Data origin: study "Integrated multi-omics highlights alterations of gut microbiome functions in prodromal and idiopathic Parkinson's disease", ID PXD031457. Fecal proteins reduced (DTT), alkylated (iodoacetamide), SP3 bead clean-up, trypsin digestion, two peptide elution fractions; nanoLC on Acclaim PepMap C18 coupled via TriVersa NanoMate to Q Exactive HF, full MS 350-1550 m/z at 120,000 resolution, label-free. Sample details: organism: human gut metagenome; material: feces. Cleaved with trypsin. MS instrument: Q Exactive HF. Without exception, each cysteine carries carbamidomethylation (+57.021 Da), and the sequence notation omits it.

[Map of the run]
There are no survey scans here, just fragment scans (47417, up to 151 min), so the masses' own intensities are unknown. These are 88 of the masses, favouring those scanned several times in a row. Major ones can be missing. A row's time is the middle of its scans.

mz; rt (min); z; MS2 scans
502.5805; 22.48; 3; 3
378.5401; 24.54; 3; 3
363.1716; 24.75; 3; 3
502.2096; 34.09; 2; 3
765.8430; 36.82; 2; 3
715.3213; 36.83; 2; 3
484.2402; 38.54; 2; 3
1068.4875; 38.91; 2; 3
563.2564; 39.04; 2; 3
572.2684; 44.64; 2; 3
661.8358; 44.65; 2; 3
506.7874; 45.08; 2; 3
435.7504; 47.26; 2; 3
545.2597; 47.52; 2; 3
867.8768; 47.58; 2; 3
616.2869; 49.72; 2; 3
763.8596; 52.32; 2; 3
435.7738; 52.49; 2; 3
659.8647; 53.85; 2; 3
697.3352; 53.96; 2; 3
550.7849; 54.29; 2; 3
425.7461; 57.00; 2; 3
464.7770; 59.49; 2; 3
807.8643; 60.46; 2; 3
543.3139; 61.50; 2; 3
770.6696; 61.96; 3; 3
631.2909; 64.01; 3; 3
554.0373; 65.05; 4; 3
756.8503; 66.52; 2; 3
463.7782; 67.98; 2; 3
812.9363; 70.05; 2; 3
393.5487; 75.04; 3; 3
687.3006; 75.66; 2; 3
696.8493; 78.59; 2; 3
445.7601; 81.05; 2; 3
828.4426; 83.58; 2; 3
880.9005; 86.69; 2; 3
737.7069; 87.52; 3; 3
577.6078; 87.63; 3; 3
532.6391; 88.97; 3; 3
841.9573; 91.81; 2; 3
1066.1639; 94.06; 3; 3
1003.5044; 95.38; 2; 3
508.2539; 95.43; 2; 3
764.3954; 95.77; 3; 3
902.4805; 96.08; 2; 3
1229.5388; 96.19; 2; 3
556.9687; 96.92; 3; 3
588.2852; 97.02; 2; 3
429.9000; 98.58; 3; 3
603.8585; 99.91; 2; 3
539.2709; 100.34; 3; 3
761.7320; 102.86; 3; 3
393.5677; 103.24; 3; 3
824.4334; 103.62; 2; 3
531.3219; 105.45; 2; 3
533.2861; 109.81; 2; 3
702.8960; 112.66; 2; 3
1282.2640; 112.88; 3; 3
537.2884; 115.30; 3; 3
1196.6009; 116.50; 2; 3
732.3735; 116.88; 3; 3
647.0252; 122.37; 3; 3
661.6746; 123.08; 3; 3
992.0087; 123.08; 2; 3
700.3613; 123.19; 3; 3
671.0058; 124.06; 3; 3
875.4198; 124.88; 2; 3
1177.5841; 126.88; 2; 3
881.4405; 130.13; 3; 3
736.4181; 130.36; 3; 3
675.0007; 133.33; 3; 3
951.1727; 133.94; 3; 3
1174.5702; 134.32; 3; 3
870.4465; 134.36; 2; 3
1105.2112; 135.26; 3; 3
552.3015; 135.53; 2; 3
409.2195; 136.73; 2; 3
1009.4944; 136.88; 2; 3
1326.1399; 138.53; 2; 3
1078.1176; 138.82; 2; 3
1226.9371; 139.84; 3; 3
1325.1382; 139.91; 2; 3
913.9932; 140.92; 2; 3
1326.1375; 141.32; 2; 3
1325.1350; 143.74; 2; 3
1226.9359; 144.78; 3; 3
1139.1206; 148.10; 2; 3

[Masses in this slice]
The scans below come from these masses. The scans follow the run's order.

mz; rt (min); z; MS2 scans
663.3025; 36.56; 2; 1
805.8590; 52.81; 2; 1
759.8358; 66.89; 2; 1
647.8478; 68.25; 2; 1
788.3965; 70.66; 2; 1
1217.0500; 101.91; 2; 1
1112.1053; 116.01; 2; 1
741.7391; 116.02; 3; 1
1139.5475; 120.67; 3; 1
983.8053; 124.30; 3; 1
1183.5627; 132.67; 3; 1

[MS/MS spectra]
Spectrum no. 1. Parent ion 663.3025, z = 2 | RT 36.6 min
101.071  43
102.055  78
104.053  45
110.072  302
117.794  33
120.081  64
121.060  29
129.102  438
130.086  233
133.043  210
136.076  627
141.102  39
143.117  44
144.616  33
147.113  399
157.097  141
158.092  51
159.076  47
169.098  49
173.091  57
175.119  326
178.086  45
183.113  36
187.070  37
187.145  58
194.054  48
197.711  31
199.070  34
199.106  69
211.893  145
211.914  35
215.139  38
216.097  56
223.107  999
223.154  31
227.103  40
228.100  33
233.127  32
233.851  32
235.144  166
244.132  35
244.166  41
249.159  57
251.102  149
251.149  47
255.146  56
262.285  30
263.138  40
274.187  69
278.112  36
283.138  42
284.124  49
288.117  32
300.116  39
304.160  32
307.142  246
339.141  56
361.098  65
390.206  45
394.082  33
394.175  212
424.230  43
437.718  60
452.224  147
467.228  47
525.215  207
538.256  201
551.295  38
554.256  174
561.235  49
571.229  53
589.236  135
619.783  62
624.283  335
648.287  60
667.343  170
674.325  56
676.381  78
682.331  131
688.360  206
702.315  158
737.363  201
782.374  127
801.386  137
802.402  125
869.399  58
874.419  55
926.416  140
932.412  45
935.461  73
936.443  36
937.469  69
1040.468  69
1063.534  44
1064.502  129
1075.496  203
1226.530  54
Plausible peptides:
1. SYGGSHIVMSCK 99%
Ion assignments: 223.107 [a2]; 136.076 [immonium Y]; 129.102 [y1-H2O]; 147.113 [y1]; 624.283 [y5]; 110.072 [immonium H]; 307.142 [y2]; 130.086 [y1-NH3]; 394.175 [y3]; 133.043 [immonium C(cam)]; 525.215 [y4]; 1075.496 [y10]; 538.256 [y10++]; 737.363 [y6]; 702.315 [b7]; 251.102 [b2]; 801.386 [b8]; 589.236 [b6]; 619.783 [y11++]; 437.718 [y7++]; 674.325 [a7]; 339.141 [internal GGSH]; 874.419 [y7]; 571.229 [b6-H2O]; 251.149 [internal HI]; 104.053 [immonium M]; 278.112 [internal YGG]; 223.154 [internal HI-CO]

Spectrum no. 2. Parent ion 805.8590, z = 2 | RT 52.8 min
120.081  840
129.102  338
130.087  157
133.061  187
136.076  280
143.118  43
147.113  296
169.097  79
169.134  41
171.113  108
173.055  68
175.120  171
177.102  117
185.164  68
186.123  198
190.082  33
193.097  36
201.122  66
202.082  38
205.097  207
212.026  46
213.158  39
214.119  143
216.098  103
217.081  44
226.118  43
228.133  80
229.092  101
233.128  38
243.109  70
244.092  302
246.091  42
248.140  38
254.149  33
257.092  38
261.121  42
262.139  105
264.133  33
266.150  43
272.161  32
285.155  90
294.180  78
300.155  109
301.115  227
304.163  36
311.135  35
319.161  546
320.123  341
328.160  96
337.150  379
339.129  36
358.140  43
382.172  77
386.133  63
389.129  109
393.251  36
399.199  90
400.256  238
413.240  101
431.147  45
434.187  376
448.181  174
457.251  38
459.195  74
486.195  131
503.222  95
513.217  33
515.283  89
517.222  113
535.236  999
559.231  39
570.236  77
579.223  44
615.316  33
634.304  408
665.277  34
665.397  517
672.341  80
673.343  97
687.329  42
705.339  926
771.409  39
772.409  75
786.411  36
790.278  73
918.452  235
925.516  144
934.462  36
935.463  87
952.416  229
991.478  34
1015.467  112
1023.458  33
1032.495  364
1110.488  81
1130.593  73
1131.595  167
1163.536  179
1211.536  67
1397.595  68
Plausible peptides:
1. FGDQMNNVAVTDGDK 99%
Ion assignments: 535.236 [y5]; 705.339 [y7]; 120.081 [immonium F]; 319.161 [y3]; 634.304 [y6]; 434.187 [y4]; 1032.495 [y10]; 320.123 [b3]; 129.102 [y1-H2O]; 244.092 [internal DQ]; 147.113 [y1]; 918.452 [y9]; 301.115 [internal GDQ]; 205.097 [b2]; 186.123 [internal NV-CO]; 1163.536 [y11]; 448.181 [b4]; 130.087 [y1-NH3]; 214.119 [internal NV]; 177.102 [a2]; 517.222 [y5-H2O]; 1015.467 [y10-NH3]; 389.129 [internal TDGD]; 171.113 [internal VA]; 262.139 [y2]; 216.098 [internal DQ-CO]; 229.092 [internal NN]; 328.160 [internal NNV]; 285.155 [internal NVA]; 399.199 [internal NNVA]; 790.278 [b7-NH3]; 173.055 [internal GD]; 201.122 [internal VT]; 579.223 [b5]; 217.081 [internal TD]; 143.118 [internal VA-CO]; 687.329 [y7-H2O]; 246.091 [internal MN]; 254.149 [internal AVT-H2O]; 272.161 [internal AVT]

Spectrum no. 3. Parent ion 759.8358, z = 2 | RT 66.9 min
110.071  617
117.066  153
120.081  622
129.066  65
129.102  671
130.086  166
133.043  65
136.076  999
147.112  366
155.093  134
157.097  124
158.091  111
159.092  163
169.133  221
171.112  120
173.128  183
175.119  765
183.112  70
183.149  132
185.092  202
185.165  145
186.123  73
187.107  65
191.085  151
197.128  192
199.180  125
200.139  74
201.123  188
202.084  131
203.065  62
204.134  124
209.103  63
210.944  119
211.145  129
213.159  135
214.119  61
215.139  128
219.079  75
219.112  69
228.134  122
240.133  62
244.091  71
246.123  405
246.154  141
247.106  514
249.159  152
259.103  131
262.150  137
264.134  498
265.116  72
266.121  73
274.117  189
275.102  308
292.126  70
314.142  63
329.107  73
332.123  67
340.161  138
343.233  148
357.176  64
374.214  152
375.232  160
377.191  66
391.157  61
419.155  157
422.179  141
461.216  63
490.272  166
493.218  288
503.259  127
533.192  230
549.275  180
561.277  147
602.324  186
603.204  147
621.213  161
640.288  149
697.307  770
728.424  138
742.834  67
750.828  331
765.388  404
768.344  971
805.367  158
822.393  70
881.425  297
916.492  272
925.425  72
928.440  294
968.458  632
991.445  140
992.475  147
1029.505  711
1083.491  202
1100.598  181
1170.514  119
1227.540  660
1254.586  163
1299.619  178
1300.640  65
Plausible peptides:
1. QYGSDSLAGFACSR 99%
Ion assignments: 136.076 [immonium Y]; 768.344 [y7]; 697.307 [y6]; 175.119 [y1]; 1227.540 [y12]; 968.458 [y9]; 120.081 [immonium F]; 264.134 [a2]; 750.828 [parent-H2O++]; 275.102 [b2-NH3]; 881.425 [y8]; 493.218 [y4]; 533.192 [b5-H2O]; 1083.491 [y10]; 274.117 [b2-H2O]; 201.123 [internal SL]; 173.128 [internal SL-CO]; 621.213 [b6-NH3]; 419.155 [b4-NH3]; 640.288 [y5]; 422.179 [y3]; 262.150 [y2]; 1170.514 [y11]; 158.091 [y1-NH3]; 183.112 [internal SL-H2O]; 292.126 [b2]; 219.112 [internal FA]; 332.123 [b3-NH3]; 133.043 [immonium C(cam)]; 129.066 [internal AG]; 203.065 [internal SD]

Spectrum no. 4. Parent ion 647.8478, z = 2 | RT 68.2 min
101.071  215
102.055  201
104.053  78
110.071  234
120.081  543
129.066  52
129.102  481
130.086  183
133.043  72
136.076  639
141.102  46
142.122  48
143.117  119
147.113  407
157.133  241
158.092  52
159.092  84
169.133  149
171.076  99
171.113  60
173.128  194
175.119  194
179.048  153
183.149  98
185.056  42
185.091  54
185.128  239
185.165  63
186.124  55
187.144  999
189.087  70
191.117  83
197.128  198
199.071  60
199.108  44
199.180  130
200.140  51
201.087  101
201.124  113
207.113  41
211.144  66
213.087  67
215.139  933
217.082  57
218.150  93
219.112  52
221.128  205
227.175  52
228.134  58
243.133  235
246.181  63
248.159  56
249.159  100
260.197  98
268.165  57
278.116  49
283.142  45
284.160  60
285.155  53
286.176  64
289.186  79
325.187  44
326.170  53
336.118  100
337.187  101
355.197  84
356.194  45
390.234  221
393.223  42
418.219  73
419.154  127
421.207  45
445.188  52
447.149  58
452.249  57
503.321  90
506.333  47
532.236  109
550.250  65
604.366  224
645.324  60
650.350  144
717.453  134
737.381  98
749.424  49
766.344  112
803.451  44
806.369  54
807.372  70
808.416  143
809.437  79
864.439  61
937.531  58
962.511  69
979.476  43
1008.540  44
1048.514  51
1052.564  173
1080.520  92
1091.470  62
Plausible peptides: no confident match

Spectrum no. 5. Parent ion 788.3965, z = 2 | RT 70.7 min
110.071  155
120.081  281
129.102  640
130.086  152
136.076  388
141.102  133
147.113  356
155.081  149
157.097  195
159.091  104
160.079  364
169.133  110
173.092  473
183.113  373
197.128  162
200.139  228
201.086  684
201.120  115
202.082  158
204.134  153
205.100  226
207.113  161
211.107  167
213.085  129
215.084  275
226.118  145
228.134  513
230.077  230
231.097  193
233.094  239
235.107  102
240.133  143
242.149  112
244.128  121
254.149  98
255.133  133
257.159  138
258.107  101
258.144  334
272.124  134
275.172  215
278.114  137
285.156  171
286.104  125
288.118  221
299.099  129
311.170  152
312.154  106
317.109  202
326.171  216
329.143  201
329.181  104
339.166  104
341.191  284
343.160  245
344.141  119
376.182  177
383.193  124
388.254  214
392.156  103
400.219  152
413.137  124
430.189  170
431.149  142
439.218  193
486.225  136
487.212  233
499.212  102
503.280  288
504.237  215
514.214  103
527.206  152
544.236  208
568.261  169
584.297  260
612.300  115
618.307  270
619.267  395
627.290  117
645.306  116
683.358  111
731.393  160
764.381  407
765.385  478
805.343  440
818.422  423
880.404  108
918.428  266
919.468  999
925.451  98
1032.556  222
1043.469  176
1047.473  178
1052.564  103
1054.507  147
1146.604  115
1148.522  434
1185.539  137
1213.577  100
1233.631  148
Plausible peptides:
1. INDSNITSLDDLQK 99%
Ion assignments: 919.468 [y8]; 129.102 [y1-H2O]; 228.134 [b2]; 818.422 [y7]; 147.113 [y1]; 258.144 [y2-NH3]; 503.280 [y4]; 618.307 [y5]; 343.160 [b3]; 200.139 [a2]; 1032.556 [y9]; 275.172 [y2]; 388.254 [y3]; 544.236 [b5]; 317.109 [internal NDS]; 430.189 [b4]; 211.107 [b2-NH3]; 731.393 [y6]; 311.170 [internal NIT-H2O]; 527.206 [b5-NH3]; 130.086 [y1-NH3]; 1233.631 [y11]; 431.149 [internal NDSN]; 257.159 [y2-H2O]; 299.099 [internal NDS-H2O]; 1146.604 [y10]; 329.181 [internal NIT]

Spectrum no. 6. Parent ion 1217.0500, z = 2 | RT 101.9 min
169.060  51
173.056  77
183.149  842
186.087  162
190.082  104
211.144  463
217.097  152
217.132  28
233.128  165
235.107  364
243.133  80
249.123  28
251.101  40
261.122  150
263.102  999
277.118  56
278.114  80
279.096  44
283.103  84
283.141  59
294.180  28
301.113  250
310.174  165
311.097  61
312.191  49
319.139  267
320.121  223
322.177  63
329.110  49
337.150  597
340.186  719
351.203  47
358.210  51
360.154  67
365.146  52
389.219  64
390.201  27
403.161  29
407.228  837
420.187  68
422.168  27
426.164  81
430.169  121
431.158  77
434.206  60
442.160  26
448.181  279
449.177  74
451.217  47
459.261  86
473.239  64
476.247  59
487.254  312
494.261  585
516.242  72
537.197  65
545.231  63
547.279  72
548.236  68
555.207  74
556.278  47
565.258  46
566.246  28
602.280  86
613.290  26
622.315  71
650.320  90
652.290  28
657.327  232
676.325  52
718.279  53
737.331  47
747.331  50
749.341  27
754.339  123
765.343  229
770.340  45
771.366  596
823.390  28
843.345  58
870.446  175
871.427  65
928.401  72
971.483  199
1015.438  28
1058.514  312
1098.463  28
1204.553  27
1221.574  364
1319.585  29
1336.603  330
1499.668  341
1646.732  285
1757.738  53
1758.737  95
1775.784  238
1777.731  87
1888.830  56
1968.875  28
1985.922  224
Plausible peptides:
1. FDGQPIEFYDYSTVNYSPYK 99%
Ion assignments: 263.102 [b2]; 183.149 [internal PI-CO]; 407.228 [y3]; 340.186 [internal PIE]; 771.366 [y6]; 494.261 [y4]; 211.144 [internal PI]; 1221.574 [y10]; 235.107 [a2]; 1499.668 [y12]; 1336.603 [y11]; 1058.514 [y9]; 487.254 [internal PIEF]; 1646.732 [y13]; 448.181 [b4]; 301.113 [internal DGQ]; 1775.784 [y14]; 657.327 [y5]; 765.343 [internal PIEFYD]; 1985.922 [y16]; 320.121 [b3]; 971.483 [y8]; 233.128 [internal PY-CO]; 310.174 [y2]; 186.087 [internal GQ]; 261.122 [internal PY]; 754.339 [y6-NH3]; 430.169 [b4-H2O]; 650.320 [internal PIEFY]; 602.280 [y10-H2O++]; 426.164 [internal FYD]; 243.133 [internal IE]; 278.114 [internal NY]; 173.056 [internal DG]; 431.158 [b4-NH3]; 555.207 [internal EFYD]; 420.187 [a4]; 389.219 [y3-H2O]; 545.231 [b5]; 322.177 [internal PIE-H2O]; 283.141 [internal GQP]; 476.247 [y4-H2O]; 277.118 [internal EF]; 365.146 [internal NYS]; 451.217 [internal YSTV]; 770.340 [b7-NH3]; 279.096 [internal YD]; 251.101 [internal YS]; 1319.585 [y11-NH3]; 1968.875 [y16-NH3]; 249.123 [internal EF-CO]; 390.201 [y3-NH3]; 1204.553 [y10-NH3]; 442.160 [internal YDY]

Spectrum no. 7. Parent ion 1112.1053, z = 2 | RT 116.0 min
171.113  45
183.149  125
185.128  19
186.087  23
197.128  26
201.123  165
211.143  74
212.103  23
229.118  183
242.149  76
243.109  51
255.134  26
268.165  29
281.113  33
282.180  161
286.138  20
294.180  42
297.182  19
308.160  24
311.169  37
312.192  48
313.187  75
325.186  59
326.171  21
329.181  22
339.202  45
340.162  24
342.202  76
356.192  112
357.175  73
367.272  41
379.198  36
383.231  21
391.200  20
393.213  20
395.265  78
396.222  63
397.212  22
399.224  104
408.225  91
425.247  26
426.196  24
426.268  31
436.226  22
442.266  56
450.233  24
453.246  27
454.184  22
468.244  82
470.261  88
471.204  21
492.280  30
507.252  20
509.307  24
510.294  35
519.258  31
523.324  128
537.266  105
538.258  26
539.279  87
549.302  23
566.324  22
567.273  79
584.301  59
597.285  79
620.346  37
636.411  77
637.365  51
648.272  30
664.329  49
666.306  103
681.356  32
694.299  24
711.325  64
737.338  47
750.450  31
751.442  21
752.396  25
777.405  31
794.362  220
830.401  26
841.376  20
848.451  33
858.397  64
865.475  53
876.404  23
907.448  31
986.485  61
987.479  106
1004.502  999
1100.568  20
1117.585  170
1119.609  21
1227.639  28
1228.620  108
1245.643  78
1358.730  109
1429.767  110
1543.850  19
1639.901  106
Plausible peptides:
1. DILGANPIAIQIPIGAEENFK 99%
Ion assignments: 1004.502 [y9]; 794.362 [y7]; 229.118 [b2]; 1117.585 [y10]; 201.123 [a2]; 282.180 [internal PIA]; 523.324 [internal PIAIQ]; 183.149 [internal PI-CO]; 356.192 [internal LGAN]; 1429.767 [y13]; 1358.730 [y12]; 1228.620 [y11-NH3]; 1639.901 [y15]; 987.479 [y9-NH3]; 537.266 [y4]; 399.224 [b4]; 666.306 [y5]; 408.225 [y3]; 470.261 [b5]; 468.244 [internal PIGAE]; 567.273 [b6-NH3]; 597.285 [internal PIGAEE]; 1245.643 [y11]; 395.265 [internal PIAI]; 636.411 [internal PIAIQI]; 342.202 [b3]; 242.149 [internal IQ]; 313.187 [internal AIQ]; 211.143 [internal PI]; 396.222 [internal ANPI]; 986.485 [y9-H2O]; 325.186 [internal NPI]; 584.301 [b6]; 442.266 [a5]; 865.475 [b9]; 243.109 [internal GAN]; 664.329 [b7-NH3]; 737.338 [y6]; 339.202 [internal QIP]; 171.113 [internal LG]; 294.180 [y2]; 848.451 [b9-NH3]; 681.356 [b7]; 907.448 [y8]; 519.258 [y4-H2O]; 777.405 [b8-NH3]; 426.268 [internal IAIQ]; 268.165 [internal PIG]; 1227.639 [y11-H2O]; 340.162 [internal GANP]; 212.103 [internal NP]; 186.087 [internal AN]; 391.200 [y3-NH3]; 1100.568 [y10-NH3]; 185.128 [internal IA]

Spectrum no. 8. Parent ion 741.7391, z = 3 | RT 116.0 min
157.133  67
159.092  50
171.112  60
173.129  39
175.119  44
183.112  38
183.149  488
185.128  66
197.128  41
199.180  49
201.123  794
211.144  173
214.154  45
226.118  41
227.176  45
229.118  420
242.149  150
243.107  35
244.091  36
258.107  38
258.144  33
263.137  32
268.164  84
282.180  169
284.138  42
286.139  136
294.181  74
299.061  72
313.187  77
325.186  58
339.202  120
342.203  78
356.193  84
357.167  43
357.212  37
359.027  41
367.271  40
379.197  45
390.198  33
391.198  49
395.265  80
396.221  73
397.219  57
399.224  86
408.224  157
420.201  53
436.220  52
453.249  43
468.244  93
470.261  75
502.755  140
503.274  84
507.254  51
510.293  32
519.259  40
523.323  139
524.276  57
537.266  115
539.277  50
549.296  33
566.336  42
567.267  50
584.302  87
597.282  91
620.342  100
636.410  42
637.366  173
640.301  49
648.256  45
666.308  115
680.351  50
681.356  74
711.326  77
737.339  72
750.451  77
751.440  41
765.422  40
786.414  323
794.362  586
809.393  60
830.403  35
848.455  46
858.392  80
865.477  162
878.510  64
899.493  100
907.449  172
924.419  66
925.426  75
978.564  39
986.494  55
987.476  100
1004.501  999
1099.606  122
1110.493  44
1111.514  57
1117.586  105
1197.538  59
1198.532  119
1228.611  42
Same neutral mass as scan 7, in a different charge state and at about the same time. The peaks in common include scan 7's y3, y4, y5, y6, y7, y8, y9 and y10.
Plausible peptides:
1. DILGANPIAIQIPIGAEENFK 99%
Ion assignments: 1004.501 [y9]; 201.123 [a2]; 794.362 [y7]; 183.149 [internal PI-CO]; 229.118 [b2]; 211.144 [internal PI]; 907.449 [y8]; 282.180 [internal PIA]; 865.477 [b9]; 408.224 [y3]; 242.149 [internal IQ]; 502.755 [y9++]; 523.323 [internal PIAIQ]; 339.202 [internal QIP]; 537.266 [y4]; 666.308 [y5]; 1117.586 [y10]; 987.476 [y9-NH3]; 468.244 [internal PIGAE]; 584.302 [b6]; 399.224 [b4]; 356.193 [internal LGAN]; 268.164 [internal PIG]; 395.265 [internal PIAI]; 342.203 [b3]; 313.187 [internal AIQ]; 470.261 [b5]; 681.356 [b7]; 294.181 [y2]; 396.221 [internal ANPI]; 737.339 [y6]; 157.133 [internal IA-CO]; 185.128 [internal IA]; 325.186 [internal NPI]; 986.494 [y9-H2O]; 391.198 [y3-NH3]; 199.180 [internal IL-CO]; 848.455 [b9-NH3]; 214.154 [internal IQ-CO]; 227.176 [internal IL]; 636.410 [internal PIAIQI]; 1228.611 [y11-NH3]; 519.259 [y4-H2O]; 978.564 [b10]; 258.107 [internal GAE]; 244.091 [internal EN]; 243.107 [internal GAN]
Probable co-eluting peptide: LGISWDEFIGMGR/2 at m/z 740.87, with 171.112 [b2]; 175.119 [y1]; 420.201 [y4]; 680.351 [y6]; 809.393 [y7]; 924.419 [y8]; 1197.538 [y10]

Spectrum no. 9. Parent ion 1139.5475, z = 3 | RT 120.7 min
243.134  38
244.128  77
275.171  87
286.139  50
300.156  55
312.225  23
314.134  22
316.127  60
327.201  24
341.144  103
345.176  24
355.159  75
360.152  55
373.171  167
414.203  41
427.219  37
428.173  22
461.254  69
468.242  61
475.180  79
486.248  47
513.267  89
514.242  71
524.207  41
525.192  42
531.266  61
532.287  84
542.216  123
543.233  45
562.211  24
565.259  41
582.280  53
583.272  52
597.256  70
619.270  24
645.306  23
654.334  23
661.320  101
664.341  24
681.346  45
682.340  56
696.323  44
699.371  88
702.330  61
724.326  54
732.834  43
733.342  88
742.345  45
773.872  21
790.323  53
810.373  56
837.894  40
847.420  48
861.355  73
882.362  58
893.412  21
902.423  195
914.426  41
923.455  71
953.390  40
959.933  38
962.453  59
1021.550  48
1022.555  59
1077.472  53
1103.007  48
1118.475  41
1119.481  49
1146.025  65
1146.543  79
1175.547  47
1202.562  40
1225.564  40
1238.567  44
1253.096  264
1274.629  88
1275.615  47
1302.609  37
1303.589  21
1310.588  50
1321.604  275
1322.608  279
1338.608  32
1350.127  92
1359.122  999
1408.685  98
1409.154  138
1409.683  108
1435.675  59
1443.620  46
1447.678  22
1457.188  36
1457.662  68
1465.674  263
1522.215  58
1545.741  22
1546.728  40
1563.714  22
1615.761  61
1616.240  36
Plausible peptides:
1. SVGEINVPDTLSWVDEERDVSSWLGNPMQR isolated at M+1 99%
Ion assignments: 1359.122 [y23++]; 1253.096 [y21++]; 1465.674 [y25++]; 902.423 [y15++]; 373.171 [b4]; 1408.685 [y24++]; 1350.127 [y23-H2O++]; 1274.629 [y11]; 699.371 [b7]; 244.128 [b3]; 355.159 [b4-H2O]; 514.242 [y4-NH3]; 1146.025 [y19++]; 702.330 [y6]; 468.242 [b5-H2O]; 531.266 [y4]; 1522.215 [y26++]; 682.340 [b7-NH3]; 582.280 [b6-H2O]; 583.272 [b6-NH3]; 286.139 [internal VGE]; 1310.588 [y22++]; 486.248 [b5]; 1175.547 [y10]; 681.346 [b7-H2O]; 837.894 [y14++]; 1202.562 [y20++]; 243.134 [internal EI]; 959.933 [y16++]; 427.219 [internal PDTL]; 1457.188 [y25-NH3++]; 327.201 [internal INV]; 345.176 [a4]; 645.306 [y5]; 314.134 [internal PDT]; 1545.741 [y13]; 893.412 [y15-H2O++]

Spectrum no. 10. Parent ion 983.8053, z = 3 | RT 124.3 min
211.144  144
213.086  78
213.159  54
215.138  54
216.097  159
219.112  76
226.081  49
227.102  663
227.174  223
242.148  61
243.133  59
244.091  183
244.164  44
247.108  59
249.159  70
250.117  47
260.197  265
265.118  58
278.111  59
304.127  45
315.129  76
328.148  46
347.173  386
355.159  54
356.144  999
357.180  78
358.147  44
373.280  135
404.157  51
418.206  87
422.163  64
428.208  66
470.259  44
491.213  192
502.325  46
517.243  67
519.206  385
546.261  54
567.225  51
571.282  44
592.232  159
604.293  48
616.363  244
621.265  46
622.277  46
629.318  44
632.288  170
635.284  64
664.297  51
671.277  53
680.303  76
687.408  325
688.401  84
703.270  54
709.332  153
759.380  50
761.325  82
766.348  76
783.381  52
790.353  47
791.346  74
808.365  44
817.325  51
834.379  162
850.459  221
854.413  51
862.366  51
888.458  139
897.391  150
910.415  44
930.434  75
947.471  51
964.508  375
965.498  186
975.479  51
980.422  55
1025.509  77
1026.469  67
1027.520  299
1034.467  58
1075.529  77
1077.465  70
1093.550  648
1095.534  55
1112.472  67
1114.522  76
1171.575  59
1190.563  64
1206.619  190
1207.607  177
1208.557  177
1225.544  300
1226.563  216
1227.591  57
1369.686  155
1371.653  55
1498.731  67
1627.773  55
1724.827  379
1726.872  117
Plausible peptides:
1. AQFAQYGMTNIPEEYIENYANEILK 99%
Ion assignments: 356.144 [internal PEE]; 1093.550 [y9]; 347.173 [b3]; 519.206 [internal PEEY]; 1724.827 [y14]; 964.508 [y8]; 687.408 [y6]; 1225.544 [b11]; 260.197 [y2]; 616.363 [y5]; 850.459 [y7]; 1206.619 [y10]; 1208.557 [b11-NH3]; 632.288 [internal PEEYI]; 1369.686 [y11]; 709.332 [b6]; 897.391 [b8]; 373.280 [y3]; 418.206 [b4]; 1075.529 [y9-H2O]; 766.348 [b7]; 315.129 [internal ANE]; 1112.472 [b10]; 1498.731 [y12]; 428.208 [internal ANEI]; 1627.773 [y13]; 980.422 [b9-H2O]; 546.261 [b5]; 404.157 [internal GMTN]; 854.413 [y14-NH3++]; 947.471 [y8-NH3]; 502.325 [y4]; 470.259 [internal NEIL]

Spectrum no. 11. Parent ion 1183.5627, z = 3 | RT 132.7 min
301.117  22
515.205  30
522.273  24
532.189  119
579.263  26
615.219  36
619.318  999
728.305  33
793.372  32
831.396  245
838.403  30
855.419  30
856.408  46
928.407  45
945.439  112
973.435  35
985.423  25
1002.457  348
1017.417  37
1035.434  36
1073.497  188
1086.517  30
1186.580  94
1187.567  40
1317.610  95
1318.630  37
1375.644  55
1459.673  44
Plausible peptides:
1. ASMPGMMDTILNLGLNDDVVAAMIAGNPDPAFER isolated at M+2 85%
Ion assignments: 619.318 [y5]; 1002.457 [y9]; 831.396 [y7]; 1073.497 [y10]; 532.189 [internal PGMMD]; 945.439 [y8]; 1317.610 [y12]; 1186.580 [y11]; 1375.644 [b13]; 928.407 [y8-NH3]; 1017.417 [b10-H2O]; 1035.434 [b10]; 1086.517 [y21++]; 985.423 [y9-NH3]

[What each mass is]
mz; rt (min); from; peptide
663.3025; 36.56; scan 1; SYGGSHIVMSCK
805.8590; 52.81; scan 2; FGDQMNNVAVTDGDK
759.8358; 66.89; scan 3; QYGSDSLAGFACSR
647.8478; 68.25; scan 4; unassigned
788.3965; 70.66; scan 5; INDSNITSLDDLQK
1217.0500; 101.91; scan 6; FDGQPIEFYDYSTVNYSPYK
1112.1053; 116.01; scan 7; DILGANPIAIQIPIGAEENFK
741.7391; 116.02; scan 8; DILGANPIAIQIPIGAEENFK
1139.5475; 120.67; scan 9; SVGEINVPDTLSWVDEERDVSSWLGNPMQR isolated at M+1
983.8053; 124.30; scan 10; AQFAQYGMTNIPEEYIENYANEILK
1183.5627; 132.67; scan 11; ASMPGMMDTILNLGLNDDVVAAMIAGNPDPAFER isolated at M+2